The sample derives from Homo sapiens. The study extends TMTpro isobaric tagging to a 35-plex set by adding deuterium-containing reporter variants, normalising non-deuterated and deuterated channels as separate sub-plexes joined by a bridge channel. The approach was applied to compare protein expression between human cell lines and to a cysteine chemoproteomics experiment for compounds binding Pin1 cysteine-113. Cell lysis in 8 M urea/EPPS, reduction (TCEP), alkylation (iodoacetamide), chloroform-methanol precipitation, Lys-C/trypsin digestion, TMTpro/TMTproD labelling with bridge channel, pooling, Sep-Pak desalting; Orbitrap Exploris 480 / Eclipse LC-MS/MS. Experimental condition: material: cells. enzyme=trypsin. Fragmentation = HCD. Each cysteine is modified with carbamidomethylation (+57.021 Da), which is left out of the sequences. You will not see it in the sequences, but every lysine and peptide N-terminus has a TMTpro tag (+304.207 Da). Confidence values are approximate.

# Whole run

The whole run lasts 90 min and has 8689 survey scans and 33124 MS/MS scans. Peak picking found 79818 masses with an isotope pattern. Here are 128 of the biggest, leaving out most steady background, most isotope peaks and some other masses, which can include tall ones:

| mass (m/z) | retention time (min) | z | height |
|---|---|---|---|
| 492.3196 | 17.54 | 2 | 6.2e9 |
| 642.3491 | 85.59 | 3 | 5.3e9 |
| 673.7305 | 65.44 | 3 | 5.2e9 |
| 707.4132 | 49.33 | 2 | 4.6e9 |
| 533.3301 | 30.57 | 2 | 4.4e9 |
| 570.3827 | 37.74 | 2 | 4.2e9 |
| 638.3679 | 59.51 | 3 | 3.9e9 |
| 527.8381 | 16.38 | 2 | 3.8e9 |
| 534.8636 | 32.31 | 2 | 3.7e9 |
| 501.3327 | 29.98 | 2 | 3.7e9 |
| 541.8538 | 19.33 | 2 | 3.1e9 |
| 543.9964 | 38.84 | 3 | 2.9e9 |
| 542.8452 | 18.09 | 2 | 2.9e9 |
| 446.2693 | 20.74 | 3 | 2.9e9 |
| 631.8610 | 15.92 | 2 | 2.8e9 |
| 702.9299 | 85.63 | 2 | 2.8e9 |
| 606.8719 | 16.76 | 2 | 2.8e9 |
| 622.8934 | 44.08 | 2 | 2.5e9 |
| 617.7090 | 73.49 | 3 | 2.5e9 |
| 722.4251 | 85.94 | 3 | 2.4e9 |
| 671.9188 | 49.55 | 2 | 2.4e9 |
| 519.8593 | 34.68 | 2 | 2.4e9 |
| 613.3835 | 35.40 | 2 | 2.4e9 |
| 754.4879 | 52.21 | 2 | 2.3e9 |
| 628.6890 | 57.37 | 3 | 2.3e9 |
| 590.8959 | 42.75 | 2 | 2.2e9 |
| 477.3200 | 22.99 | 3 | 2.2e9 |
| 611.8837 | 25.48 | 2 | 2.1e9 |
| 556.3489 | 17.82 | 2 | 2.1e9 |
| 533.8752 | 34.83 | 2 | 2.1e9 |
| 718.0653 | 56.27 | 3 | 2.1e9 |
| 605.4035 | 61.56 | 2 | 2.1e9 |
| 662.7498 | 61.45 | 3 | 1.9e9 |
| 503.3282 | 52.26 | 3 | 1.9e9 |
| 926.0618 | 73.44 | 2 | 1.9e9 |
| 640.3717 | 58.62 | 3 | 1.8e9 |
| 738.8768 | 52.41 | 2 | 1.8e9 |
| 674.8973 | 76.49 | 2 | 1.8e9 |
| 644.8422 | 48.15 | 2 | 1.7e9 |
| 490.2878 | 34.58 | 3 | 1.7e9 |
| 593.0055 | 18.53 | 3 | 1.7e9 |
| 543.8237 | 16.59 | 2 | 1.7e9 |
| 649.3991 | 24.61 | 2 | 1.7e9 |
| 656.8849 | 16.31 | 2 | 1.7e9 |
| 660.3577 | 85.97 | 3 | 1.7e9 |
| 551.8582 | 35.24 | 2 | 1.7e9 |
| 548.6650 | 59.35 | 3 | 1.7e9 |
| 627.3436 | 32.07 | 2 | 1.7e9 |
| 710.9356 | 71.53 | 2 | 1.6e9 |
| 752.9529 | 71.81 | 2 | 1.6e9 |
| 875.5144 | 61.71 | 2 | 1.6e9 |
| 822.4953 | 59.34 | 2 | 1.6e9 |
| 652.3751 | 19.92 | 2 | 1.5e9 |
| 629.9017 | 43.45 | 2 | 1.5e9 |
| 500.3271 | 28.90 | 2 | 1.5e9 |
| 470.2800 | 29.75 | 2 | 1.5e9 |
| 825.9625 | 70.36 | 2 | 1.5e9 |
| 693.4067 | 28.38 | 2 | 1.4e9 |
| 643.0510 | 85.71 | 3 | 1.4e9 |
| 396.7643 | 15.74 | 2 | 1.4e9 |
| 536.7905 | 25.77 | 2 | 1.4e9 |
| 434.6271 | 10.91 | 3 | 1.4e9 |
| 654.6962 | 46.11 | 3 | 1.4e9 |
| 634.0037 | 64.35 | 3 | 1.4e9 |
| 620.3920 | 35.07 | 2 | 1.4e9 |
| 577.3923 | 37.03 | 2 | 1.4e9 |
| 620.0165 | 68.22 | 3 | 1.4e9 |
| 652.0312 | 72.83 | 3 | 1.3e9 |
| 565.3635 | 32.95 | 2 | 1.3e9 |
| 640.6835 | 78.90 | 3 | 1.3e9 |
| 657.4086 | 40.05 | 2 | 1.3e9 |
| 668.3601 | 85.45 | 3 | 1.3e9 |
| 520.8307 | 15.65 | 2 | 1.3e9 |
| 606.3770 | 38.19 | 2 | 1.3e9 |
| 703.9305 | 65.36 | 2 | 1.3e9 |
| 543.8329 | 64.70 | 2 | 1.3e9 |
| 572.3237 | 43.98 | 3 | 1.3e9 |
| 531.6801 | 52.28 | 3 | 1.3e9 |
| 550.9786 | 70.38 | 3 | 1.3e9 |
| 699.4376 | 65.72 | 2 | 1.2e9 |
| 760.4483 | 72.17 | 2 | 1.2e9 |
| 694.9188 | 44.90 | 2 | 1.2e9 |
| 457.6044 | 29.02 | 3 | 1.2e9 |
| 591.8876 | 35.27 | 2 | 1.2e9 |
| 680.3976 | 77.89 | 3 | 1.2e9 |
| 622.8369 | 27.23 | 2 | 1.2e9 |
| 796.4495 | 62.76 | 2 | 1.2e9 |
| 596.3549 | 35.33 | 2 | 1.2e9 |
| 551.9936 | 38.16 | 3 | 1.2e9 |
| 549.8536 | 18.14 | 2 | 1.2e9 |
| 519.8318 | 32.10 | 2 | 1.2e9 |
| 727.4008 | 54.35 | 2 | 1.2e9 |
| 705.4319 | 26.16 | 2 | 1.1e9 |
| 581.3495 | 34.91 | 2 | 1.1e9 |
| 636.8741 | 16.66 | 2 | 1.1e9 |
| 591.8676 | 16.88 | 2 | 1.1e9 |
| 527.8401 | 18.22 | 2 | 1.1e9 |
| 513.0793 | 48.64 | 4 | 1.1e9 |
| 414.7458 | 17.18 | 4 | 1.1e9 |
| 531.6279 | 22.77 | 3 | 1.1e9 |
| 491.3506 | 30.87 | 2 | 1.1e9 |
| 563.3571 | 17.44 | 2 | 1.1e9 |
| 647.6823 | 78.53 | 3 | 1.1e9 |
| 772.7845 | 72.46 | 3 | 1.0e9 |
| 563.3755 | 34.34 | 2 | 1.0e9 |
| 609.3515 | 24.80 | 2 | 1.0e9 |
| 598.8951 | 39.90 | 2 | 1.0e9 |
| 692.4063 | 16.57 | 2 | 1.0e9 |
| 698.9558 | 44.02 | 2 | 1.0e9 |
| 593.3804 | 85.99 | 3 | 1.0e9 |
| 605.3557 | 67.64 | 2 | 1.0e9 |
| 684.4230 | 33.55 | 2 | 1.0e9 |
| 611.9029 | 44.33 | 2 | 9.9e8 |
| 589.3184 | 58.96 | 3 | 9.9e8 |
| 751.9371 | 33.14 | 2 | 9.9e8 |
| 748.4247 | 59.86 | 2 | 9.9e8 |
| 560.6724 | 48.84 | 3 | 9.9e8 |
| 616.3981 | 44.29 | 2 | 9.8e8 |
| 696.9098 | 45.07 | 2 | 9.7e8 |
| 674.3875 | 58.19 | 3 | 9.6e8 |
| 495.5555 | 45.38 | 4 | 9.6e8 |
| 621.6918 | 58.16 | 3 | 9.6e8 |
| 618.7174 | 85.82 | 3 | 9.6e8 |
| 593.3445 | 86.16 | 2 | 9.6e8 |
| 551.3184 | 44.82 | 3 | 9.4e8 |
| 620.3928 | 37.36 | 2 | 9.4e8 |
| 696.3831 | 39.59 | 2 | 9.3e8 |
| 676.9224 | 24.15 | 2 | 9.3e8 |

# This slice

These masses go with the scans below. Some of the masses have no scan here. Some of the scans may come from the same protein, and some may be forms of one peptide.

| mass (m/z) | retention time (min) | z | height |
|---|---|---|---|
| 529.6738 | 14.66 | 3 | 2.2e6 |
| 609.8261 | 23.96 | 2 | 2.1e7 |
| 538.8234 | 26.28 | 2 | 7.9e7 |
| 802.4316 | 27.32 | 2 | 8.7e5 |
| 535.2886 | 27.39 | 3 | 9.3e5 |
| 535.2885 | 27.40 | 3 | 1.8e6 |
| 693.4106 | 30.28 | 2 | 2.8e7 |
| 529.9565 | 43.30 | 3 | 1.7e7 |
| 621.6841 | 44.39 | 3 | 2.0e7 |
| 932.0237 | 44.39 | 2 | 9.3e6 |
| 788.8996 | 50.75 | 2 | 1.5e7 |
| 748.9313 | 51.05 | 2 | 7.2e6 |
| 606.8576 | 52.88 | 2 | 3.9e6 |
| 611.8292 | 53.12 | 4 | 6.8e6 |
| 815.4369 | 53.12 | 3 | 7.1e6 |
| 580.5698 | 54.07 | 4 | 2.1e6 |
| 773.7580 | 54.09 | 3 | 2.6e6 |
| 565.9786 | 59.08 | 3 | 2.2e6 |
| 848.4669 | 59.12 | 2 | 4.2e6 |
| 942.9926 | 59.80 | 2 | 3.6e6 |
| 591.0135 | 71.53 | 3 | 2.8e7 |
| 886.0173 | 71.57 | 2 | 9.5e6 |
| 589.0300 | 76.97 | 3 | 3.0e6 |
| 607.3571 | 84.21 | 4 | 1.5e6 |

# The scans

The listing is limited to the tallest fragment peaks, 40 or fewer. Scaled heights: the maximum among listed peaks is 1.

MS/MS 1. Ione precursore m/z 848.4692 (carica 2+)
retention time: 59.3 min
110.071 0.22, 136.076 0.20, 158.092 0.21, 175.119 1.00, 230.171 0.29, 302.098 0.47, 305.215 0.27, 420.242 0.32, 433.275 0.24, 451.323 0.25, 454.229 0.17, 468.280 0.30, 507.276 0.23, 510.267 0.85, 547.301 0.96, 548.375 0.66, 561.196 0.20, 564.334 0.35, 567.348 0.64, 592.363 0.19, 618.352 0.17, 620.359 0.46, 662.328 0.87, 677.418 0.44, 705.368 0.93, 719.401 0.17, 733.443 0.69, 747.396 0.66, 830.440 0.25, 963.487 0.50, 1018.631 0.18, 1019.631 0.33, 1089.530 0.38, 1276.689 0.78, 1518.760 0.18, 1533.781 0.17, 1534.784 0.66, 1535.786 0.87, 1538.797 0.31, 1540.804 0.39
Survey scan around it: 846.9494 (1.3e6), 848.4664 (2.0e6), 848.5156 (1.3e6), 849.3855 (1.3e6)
Identified fragments:
ion	m/z
y1+	175.12
y4+	510.27
y8+	963.49
y11+	1276.69
b1+	420.24
b2+	507.28
b3+	620.36
b4+	733.44
y1-NH3+	158.09
a3+	592.36
int PLQD	454.23
imm(Y)	136.08
tag ion	305.22
Shortlist:
* DSLLPLQDTAYR (very high)
From: Transcription factor Gibbin (AHDC1, Q5TGY3)

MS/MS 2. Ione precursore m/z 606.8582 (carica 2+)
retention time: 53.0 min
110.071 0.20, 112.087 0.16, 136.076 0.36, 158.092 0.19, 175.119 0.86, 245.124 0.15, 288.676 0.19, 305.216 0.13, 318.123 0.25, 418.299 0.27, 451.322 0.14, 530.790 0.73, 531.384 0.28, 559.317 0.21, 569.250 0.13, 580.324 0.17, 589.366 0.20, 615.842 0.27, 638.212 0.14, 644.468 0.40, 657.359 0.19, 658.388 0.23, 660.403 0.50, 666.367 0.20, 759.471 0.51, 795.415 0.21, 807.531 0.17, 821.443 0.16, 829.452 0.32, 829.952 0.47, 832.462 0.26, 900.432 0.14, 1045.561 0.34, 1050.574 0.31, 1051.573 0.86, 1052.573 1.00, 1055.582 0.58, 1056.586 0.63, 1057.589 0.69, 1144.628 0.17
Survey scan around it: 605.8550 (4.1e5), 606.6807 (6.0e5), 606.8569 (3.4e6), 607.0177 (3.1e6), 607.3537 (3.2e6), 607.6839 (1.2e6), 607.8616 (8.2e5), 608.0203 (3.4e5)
Identified fragments:
ion	m/z
y1+	175.12
y4+	569.25
y6+	795.42
b1+	418.30
b2+	531.38
b3+	644.47
b4+	807.53
y1-NH3+	158.09
y2-NH3+	318.12
imm(R-NH3)	112.09
imm(Y)	136.08
tag ion	305.22
Shortlist:
* ILLYACR (very high)
From: DNA-directed RNA polymerase II subunit RPB9 (POLR2I, P36954)

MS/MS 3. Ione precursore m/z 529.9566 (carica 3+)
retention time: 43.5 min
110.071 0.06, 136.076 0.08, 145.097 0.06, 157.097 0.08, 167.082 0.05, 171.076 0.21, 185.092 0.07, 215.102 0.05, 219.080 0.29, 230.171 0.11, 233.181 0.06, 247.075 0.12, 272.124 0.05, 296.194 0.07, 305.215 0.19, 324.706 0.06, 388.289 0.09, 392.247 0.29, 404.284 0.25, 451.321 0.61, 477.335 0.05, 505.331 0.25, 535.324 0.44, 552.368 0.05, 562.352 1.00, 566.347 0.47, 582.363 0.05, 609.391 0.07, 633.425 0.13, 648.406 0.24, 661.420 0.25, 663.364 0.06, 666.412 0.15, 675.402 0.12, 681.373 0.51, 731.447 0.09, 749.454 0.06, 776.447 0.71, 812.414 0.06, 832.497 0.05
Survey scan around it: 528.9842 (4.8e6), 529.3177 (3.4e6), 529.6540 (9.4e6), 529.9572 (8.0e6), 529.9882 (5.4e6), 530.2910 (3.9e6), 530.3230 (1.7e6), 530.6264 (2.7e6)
Identified fragments:
ion	m/z
y1+	451.32
y2+	566.35
y3+	681.37
y4+	812.41
b1+	392.25
b2+	505.33
b3+	562.35
b4+	661.42
b5+	776.45
y3-H2O+	663.36
a2+	477.34
a4+	633.43
int GV	157.10
int VD	215.10
int DM-CO	219.08
int DM	247.08
int GVD	272.12
tag ion	305.22
Shortlist:
* SLGVDMDDK (very high)
From: GTP-binding protein 4 (GTPBP4, Q9BZE4)

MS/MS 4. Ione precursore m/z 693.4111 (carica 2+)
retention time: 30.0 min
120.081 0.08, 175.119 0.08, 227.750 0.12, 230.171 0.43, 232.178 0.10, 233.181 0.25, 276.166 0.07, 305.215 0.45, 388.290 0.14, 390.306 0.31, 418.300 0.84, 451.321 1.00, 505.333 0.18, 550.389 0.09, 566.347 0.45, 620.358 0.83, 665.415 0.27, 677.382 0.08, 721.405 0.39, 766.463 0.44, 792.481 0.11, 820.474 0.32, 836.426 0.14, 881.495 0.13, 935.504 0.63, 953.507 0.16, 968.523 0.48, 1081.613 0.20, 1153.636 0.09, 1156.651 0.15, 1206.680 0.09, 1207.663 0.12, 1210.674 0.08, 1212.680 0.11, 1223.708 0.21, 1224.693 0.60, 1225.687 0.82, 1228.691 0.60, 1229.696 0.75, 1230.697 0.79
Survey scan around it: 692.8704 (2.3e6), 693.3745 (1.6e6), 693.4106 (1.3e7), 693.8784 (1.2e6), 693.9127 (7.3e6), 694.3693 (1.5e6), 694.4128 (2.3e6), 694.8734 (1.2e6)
Identified fragments:
ion	m/z
y1+	451.32
y2+	566.35
y3+	665.42
y4+	766.46
y5+	881.50
y6+	968.52
b1+	418.30
b2+	505.33
b3+	620.36
b4+	721.41
b5+	820.47
b6+	935.50
a1+	390.31
a5+	792.48
tag ion	305.22
Shortlist:
* LSDTVDK (very high)
From: Liprin-alpha-1 (PPFIA1, Q13136)

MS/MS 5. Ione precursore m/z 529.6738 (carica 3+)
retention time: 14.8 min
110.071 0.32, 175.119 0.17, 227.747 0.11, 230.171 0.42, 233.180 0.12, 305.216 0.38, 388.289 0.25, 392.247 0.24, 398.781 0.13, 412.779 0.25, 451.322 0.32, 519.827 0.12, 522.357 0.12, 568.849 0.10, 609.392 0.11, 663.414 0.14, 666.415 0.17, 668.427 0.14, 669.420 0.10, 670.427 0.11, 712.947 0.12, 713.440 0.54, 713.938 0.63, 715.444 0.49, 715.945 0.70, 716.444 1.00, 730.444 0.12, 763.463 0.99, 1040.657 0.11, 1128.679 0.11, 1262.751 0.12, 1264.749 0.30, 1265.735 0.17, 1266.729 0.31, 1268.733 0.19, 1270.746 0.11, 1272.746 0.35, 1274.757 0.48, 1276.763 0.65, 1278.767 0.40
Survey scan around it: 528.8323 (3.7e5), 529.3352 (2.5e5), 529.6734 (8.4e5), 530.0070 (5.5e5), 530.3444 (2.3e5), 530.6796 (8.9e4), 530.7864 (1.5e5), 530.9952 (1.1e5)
Identified fragments: no ion series assigned
Shortlist: none found

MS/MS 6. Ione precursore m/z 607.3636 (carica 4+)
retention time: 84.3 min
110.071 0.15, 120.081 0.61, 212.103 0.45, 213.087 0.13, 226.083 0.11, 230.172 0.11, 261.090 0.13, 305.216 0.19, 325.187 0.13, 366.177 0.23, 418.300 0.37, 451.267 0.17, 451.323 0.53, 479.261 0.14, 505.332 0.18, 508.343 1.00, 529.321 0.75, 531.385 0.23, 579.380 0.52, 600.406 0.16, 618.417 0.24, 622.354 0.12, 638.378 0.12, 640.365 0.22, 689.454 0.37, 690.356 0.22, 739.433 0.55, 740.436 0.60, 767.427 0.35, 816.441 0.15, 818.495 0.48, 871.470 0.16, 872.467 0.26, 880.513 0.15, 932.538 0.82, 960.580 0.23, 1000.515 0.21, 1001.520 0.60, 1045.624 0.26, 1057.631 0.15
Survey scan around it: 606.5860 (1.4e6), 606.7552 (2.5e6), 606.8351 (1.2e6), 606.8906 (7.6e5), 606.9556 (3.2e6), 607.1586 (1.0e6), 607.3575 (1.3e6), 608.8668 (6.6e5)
Identified fragments:
ion	m/z
y1+	451.32
y2+	508.34
y3+	579.38
y8+	960.58
y9+	1057.63
y9++	529.32
b1+	418.30
b2+	531.39
b3+	618.42
b4+	689.45
b5+	818.50
b6+	932.54
b7+	1045.62
b3-H2O+	600.41
int PN	212.10
int NIP	325.19
int PPGGG	366.18
int PPGGGL	479.26
tag ion	305.22
Shortlist:
* ILSAENIPNLPPGGGLAGK (very high)
From: Protein phosphatase 1B (PPM1B, O75688)

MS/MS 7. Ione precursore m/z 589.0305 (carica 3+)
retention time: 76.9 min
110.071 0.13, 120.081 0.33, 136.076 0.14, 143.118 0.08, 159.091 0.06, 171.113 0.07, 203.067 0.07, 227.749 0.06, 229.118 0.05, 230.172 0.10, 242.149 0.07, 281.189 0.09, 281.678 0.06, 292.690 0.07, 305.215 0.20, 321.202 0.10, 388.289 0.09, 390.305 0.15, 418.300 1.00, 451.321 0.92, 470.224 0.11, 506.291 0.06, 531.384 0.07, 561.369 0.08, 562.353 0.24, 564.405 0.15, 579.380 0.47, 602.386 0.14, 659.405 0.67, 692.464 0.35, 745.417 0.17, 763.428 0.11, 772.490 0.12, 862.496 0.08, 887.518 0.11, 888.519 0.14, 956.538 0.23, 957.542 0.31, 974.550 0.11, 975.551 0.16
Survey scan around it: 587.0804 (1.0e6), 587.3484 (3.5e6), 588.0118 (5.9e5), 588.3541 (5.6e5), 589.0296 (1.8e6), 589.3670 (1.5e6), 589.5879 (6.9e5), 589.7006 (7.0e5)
Identified fragments:
ion	m/z
y1+	451.32
y2+	579.38
y3+	692.46
b1+	418.30
b3+	602.39
b4+	659.41
b5+	772.49
b6+	887.52
b7+	974.55
y2-H2O+	561.37
y2-NH3+	562.35
y2-NH3++	281.68
b7-H2O+	956.54
a1+	390.31
int GL-CO	143.12
int GL	171.11
int DS	203.07
int LD	229.12
int LQ	242.15
int PSGLD	470.22
tag ion	305.22
Shortlist:
* LPSGLDSVLQK (very high)
From: DNA polymerase theta (POLQ, O75417)

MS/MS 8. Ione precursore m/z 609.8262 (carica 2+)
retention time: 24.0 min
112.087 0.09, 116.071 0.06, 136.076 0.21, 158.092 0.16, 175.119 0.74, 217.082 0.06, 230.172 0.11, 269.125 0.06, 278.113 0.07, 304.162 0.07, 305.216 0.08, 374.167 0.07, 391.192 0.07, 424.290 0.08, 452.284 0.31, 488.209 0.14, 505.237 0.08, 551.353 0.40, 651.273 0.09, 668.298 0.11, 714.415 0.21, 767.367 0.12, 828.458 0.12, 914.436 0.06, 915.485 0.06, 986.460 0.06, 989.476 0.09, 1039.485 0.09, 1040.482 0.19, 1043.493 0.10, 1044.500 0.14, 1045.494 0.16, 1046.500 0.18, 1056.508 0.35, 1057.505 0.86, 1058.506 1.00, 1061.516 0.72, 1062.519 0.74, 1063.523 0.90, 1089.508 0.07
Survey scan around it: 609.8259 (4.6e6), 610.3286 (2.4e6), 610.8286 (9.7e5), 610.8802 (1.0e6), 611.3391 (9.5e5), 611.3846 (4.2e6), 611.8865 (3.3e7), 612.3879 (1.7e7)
Identified fragments:
ion	m/z
y1+	175.12
y2+	304.16
y3+	391.19
y4+	505.24
y5+	668.30
y6+	767.37
b1+	452.28
b2+	551.35
b3+	714.42
b4+	828.46
b5+	915.49
y1-NH3+	158.09
y3-NH3+	374.17
y4-NH3+	488.21
y5-NH3+	651.27
a1+	424.29
imm(R-NH3)	112.09
imm(Y)	136.08
tag ion	305.22
Shortlist:
* FVYNSER (very high)
From: DNA polymerase epsilon subunit 2 (POLE2, P56282)

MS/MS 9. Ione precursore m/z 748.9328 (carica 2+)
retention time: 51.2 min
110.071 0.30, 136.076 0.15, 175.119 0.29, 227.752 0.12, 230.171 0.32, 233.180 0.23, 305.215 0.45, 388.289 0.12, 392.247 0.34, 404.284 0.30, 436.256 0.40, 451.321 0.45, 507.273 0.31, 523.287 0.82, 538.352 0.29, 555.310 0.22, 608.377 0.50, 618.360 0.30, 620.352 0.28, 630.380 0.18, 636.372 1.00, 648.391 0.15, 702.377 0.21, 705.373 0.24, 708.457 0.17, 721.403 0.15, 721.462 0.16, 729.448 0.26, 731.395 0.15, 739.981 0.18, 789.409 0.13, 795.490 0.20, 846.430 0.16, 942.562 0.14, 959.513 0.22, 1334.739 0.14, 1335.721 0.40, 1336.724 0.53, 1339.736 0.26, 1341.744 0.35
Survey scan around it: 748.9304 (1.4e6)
Identified fragments:
ion	m/z
y1+	451.32
y2+	538.35
y4+	708.46
y5+	795.49
y6+	942.56
b1+	392.25
b2+	555.31
b3+	702.38
b4+	789.41
b5+	846.43
b6+	959.51
imm(Y)	136.08
tag ion	305.22
Shortlist:
* SYFSGLSK (very high)
From: 5-aminolevulinate synthase, non-specific, mitochondrial (ALAS1, P13196)

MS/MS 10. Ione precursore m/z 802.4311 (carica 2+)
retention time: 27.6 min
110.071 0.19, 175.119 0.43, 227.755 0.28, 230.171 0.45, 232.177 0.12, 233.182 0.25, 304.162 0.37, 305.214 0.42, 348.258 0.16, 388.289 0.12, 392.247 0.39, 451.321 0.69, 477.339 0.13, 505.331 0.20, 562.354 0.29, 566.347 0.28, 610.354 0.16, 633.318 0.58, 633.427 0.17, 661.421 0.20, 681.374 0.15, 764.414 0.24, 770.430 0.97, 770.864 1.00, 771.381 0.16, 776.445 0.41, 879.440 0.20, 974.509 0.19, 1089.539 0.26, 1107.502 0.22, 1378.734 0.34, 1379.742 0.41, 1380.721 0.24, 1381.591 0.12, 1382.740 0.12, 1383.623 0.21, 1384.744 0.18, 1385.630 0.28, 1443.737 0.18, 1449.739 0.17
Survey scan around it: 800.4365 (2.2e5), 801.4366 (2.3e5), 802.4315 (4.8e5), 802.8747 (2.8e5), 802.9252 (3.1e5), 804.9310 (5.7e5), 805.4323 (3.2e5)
Against scan 3, the neutral mass is about 16.00 Da heavier. Shared peaks include that scan's b1+, b2+, b3+, b4+, b5+, y1+, y2+ and y3+.
Identified fragments:
ion	m/z
y1+	451.32
y2+	566.35
y3+	681.37
b1+	392.25
b2+	505.33
b3+	562.35
b4+	661.42
b5+	776.45
y4-CH4SO+	764.41
y5-CH4SO+	879.44
b7-CH4SO+	974.51
b8-CH4SO+	1089.54
a2+	477.34
a4+	633.43
precursor-CH4SO++	770.43
tag ion	305.21
Shortlist:
* SLGVDM[Oxidation]DDK (very high)
From: GTP-binding protein 4 (GTPBP4, Q9BZE4)

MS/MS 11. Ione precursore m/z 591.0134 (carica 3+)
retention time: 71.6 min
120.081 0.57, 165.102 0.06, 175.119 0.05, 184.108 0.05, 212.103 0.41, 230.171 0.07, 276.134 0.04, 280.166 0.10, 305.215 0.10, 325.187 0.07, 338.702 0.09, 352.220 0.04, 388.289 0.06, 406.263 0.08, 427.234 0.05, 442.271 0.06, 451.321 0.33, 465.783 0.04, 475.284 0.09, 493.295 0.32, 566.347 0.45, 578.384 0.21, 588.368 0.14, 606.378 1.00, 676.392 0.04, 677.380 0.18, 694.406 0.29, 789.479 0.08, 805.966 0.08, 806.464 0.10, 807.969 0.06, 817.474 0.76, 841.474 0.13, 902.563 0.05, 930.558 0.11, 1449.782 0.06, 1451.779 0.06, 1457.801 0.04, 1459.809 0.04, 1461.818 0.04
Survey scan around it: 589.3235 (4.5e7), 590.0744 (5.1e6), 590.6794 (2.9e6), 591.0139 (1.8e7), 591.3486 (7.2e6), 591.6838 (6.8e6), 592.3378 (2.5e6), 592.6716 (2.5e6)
Identified fragments:
ion	m/z
y1+	451.32
y2+	566.35
y3+	694.41
y4+	841.47
b1+	406.26
b2+	493.30
b3+	606.38
b5+	817.47
b6+	930.56
y3-H2O+	676.39
y3-NH3+	677.38
y3-H2O++	338.70
b2-H2O+	475.28
b3-H2O+	588.37
a3+	578.38
a5+	789.48
a6+	902.56
int PN-CO	184.11
int PN	212.10
int FQ	276.13
int LPN	325.19
imm(F)	120.08
tag ion	305.22
Shortlist:
* TSLPNLFQDK (very high)
From: Ubiquitin carboxyl-terminal hydrolase 48 (USP48, Q86UV5)

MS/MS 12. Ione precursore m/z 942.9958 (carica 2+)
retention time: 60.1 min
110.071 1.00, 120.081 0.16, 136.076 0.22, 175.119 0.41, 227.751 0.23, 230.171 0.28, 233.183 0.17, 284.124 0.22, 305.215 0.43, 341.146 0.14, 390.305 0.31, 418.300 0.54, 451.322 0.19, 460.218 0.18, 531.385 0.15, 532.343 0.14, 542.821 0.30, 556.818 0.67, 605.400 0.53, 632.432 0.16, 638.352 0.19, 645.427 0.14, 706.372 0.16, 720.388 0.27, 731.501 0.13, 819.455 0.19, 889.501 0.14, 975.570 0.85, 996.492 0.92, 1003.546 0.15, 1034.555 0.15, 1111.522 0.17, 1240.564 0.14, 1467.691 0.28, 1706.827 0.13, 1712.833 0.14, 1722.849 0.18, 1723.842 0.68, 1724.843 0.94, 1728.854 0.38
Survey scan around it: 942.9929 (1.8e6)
Identified fragments:
ion	m/z
y1+	175.12
y8+	996.49
y9+	1111.52
y10+	1240.56
y12+	1467.69
b1+	418.30
b2+	532.34
b3+	645.43
b5+	889.50
b6+	1003.55
a1+	390.31
imm(Y)	136.08
tag ion	305.22
Shortlist:
* INLEDNVQYVSMR (very high)
From: Transcription factor E2F6 (E2F6, O75461)

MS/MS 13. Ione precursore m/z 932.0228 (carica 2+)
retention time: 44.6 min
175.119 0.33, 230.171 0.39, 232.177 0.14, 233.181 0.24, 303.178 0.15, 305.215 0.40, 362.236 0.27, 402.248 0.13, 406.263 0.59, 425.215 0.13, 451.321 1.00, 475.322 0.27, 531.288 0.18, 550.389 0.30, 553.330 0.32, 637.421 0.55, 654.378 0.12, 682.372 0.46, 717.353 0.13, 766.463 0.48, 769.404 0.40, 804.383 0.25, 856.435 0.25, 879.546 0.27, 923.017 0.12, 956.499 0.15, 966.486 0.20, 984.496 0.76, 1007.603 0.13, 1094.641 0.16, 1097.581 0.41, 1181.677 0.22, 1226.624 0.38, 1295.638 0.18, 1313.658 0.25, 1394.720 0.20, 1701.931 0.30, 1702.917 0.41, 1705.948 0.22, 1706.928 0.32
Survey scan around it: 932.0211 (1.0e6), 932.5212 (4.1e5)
Identified fragments:
ion	m/z
y1+	451.32
y2+	550.39
y3+	637.42
y4+	766.46
y5+	879.55
y6+	1007.60
y7+	1094.64
y8+	1181.68
b1+	406.26
b2+	553.33
b3+	682.37
b4+	769.40
b5+	856.44
b6+	984.50
b7+	1097.58
b8+	1226.62
b9+	1313.66
b6-H2O+	966.49
b9-H2O+	1295.64
b10-H2O+	1394.72
a3+	654.38
a6+	956.50
precursor-H2O++	923.02
tag ion	305.22
Shortlist:
* TFESSQIESVK (very high)
From: Zinc finger CCCH domain-containing protein 13 (ZC3H13, Q5T200)

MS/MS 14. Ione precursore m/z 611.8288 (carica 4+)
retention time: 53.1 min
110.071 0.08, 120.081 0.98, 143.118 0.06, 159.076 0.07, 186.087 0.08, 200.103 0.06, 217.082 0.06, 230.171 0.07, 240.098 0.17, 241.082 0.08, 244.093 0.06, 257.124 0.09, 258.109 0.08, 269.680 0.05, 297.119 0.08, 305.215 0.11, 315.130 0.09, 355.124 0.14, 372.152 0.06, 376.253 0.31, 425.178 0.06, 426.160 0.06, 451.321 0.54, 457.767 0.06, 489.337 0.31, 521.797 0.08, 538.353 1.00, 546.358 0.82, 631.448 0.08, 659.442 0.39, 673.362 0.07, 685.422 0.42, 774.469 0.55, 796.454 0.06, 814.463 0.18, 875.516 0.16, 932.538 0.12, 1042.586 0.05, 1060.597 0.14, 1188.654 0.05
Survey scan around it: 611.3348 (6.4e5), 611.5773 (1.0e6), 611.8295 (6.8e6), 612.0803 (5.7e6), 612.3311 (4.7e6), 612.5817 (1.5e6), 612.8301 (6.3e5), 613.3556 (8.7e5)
Identified fragments:
ion	m/z
y1+	451.32
y2+	538.35
y2++	269.68
y3+	685.42
y4+	814.46
b1+	376.25
b2+	489.34
b3+	546.36
b4+	659.44
b5+	774.47
b6+	875.52
b7+	932.54
b8+	1060.60
b9+	1188.65
y4-H2O+	796.45
b8-H2O+	1042.59
a4+	631.45
int TG	159.08
int GQ	186.09
int AQ	200.10
int DT	217.08
int QE-H2O	240.10
int QD	244.09
int QQ	257.12
int QE	258.11
int QDA	315.13
int QQD	372.15
imm(F)	120.08
tag ion	305.22
Shortlist:
* ALGLDTGQQQDAQEFSK (very high)
From: Ubiquitin carboxyl-terminal hydrolase 48 (USP48, Q86UV5)

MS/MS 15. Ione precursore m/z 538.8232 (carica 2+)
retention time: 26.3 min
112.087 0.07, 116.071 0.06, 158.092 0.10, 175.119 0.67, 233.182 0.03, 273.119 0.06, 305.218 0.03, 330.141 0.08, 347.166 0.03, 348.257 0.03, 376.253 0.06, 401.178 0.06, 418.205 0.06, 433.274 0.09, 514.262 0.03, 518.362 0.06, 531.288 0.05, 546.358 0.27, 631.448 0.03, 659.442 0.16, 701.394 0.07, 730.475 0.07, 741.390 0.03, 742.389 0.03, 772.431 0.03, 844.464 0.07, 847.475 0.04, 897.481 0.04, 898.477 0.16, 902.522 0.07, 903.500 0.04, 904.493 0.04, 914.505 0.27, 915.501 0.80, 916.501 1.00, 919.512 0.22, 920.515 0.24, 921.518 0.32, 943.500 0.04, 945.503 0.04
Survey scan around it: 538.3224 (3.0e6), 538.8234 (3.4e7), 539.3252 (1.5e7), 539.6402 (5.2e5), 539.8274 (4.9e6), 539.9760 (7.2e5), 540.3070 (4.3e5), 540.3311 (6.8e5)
Identified fragments:
ion	m/z
y1+	175.12
y3+	347.17
y4+	418.21
y5+	531.29
y7+	701.39
b1+	376.25
b2+	433.27
b3+	546.36
b4+	659.44
b5+	730.48
b7+	902.52
y1-NH3+	158.09
y2-NH3+	273.12
y3-NH3+	330.14
y4-NH3+	401.18
y5-NH3+	514.26
a1+	348.26
a3+	518.36
a4+	631.45
imm(R-NH3)	112.09
Shortlist:
* AGLLAGDR (very high)
From: Na(+)/H(+) exchange regulatory cofactor NHE-RF1 (NHERF1, O14745)

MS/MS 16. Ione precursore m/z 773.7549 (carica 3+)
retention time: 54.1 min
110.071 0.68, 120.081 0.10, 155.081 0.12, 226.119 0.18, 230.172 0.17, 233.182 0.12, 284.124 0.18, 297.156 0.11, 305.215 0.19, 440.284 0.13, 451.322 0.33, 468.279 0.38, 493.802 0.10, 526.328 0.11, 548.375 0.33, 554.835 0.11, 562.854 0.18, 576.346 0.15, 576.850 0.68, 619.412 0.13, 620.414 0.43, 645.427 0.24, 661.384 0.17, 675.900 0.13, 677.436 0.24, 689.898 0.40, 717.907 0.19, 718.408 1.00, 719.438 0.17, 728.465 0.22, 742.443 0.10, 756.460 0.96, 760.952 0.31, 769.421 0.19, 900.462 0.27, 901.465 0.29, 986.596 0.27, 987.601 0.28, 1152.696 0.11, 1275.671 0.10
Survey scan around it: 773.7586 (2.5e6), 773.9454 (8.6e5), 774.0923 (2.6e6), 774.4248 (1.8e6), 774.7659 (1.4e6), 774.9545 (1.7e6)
Identified fragments:
ion	m/z
y1+	451.32
y2+	548.38
y5+	719.44
y8+	986.60
y8++	493.80
b1+	468.28
b4+	769.42
b5+	900.46
a1+	440.28
int PQA	297.16
imm(H)	110.07
imm(F)	120.08
tag ion	305.22
b5+ isotope	901.47
y8+ isotope	987.60
Shortlist:
* YPGFMPQAHPGLGGGPK (high)
From: Transcription factor Gibbin (AHDC1, Q5TGY3)

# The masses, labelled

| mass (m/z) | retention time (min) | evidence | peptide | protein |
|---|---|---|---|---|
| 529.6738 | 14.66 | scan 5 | unknown | - |
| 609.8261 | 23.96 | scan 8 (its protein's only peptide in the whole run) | FVYNSER | POLE2 (rests on one peptide) |
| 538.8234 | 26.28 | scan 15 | AGLLAGDR | NHERF1 |
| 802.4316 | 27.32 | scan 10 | SLGVDM[Oxidation]DDK | GTPBP4 |
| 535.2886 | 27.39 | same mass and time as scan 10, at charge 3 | SLGVDM[Oxidation]DDK | GTPBP4 |
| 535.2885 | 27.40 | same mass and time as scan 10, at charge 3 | SLGVDM[Oxidation]DDK | GTPBP4 |
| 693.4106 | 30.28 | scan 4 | LSDTVDK | PPFIA1 |
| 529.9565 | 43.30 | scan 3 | SLGVDMDDK | GTPBP4 |
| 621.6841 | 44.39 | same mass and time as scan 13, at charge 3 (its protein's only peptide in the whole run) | TFESSQIESVK | ZC3H13 (rests on one peptide) |
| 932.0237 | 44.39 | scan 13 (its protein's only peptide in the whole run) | TFESSQIESVK | ZC3H13 (rests on one peptide) |
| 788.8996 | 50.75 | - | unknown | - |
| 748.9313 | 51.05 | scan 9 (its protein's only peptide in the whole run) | SYFSGLSK | ALAS1 (rests on one peptide) |
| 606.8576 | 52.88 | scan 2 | ILLYACR | POLR2I |
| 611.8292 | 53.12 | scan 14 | ALGLDTGQQQDAQEFSK | USP48 |
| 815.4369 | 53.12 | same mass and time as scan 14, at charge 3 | ALGLDTGQQQDAQEFSK | USP48 |
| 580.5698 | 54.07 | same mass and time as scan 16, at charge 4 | YPGFMPQAHPGLGGGPK | AHDC1 |
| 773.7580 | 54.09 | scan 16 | YPGFMPQAHPGLGGGPK | AHDC1 |
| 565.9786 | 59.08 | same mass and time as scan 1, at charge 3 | DSLLPLQDTAYR | AHDC1 |
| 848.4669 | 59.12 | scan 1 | DSLLPLQDTAYR | AHDC1 |
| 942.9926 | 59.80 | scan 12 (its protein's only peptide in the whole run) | INLEDNVQYVSMR | E2F6 (rests on one peptide) |
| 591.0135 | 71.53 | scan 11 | TSLPNLFQDK | USP48 |
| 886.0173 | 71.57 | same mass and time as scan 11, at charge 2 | TSLPNLFQDK | USP48 |
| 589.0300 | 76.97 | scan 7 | LPSGLDSVLQK | POLQ |
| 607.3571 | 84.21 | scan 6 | ILSAENIPNLPPGGGLAGK | PPM1B |

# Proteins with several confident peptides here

- Scans 1 and 16: 2 peptides of Transcription factor Gibbin (AHDC1, Q5TGY3). These scans cover residues 1554-1582 of its 1603 residues.
- Scans 11 and 14: 2 peptides of Ubiquitin carboxyl-terminal hydrolase 48 (USP48, Q86UV5). These scans cover residues 171-187 and 718-727 of its 1035 residues.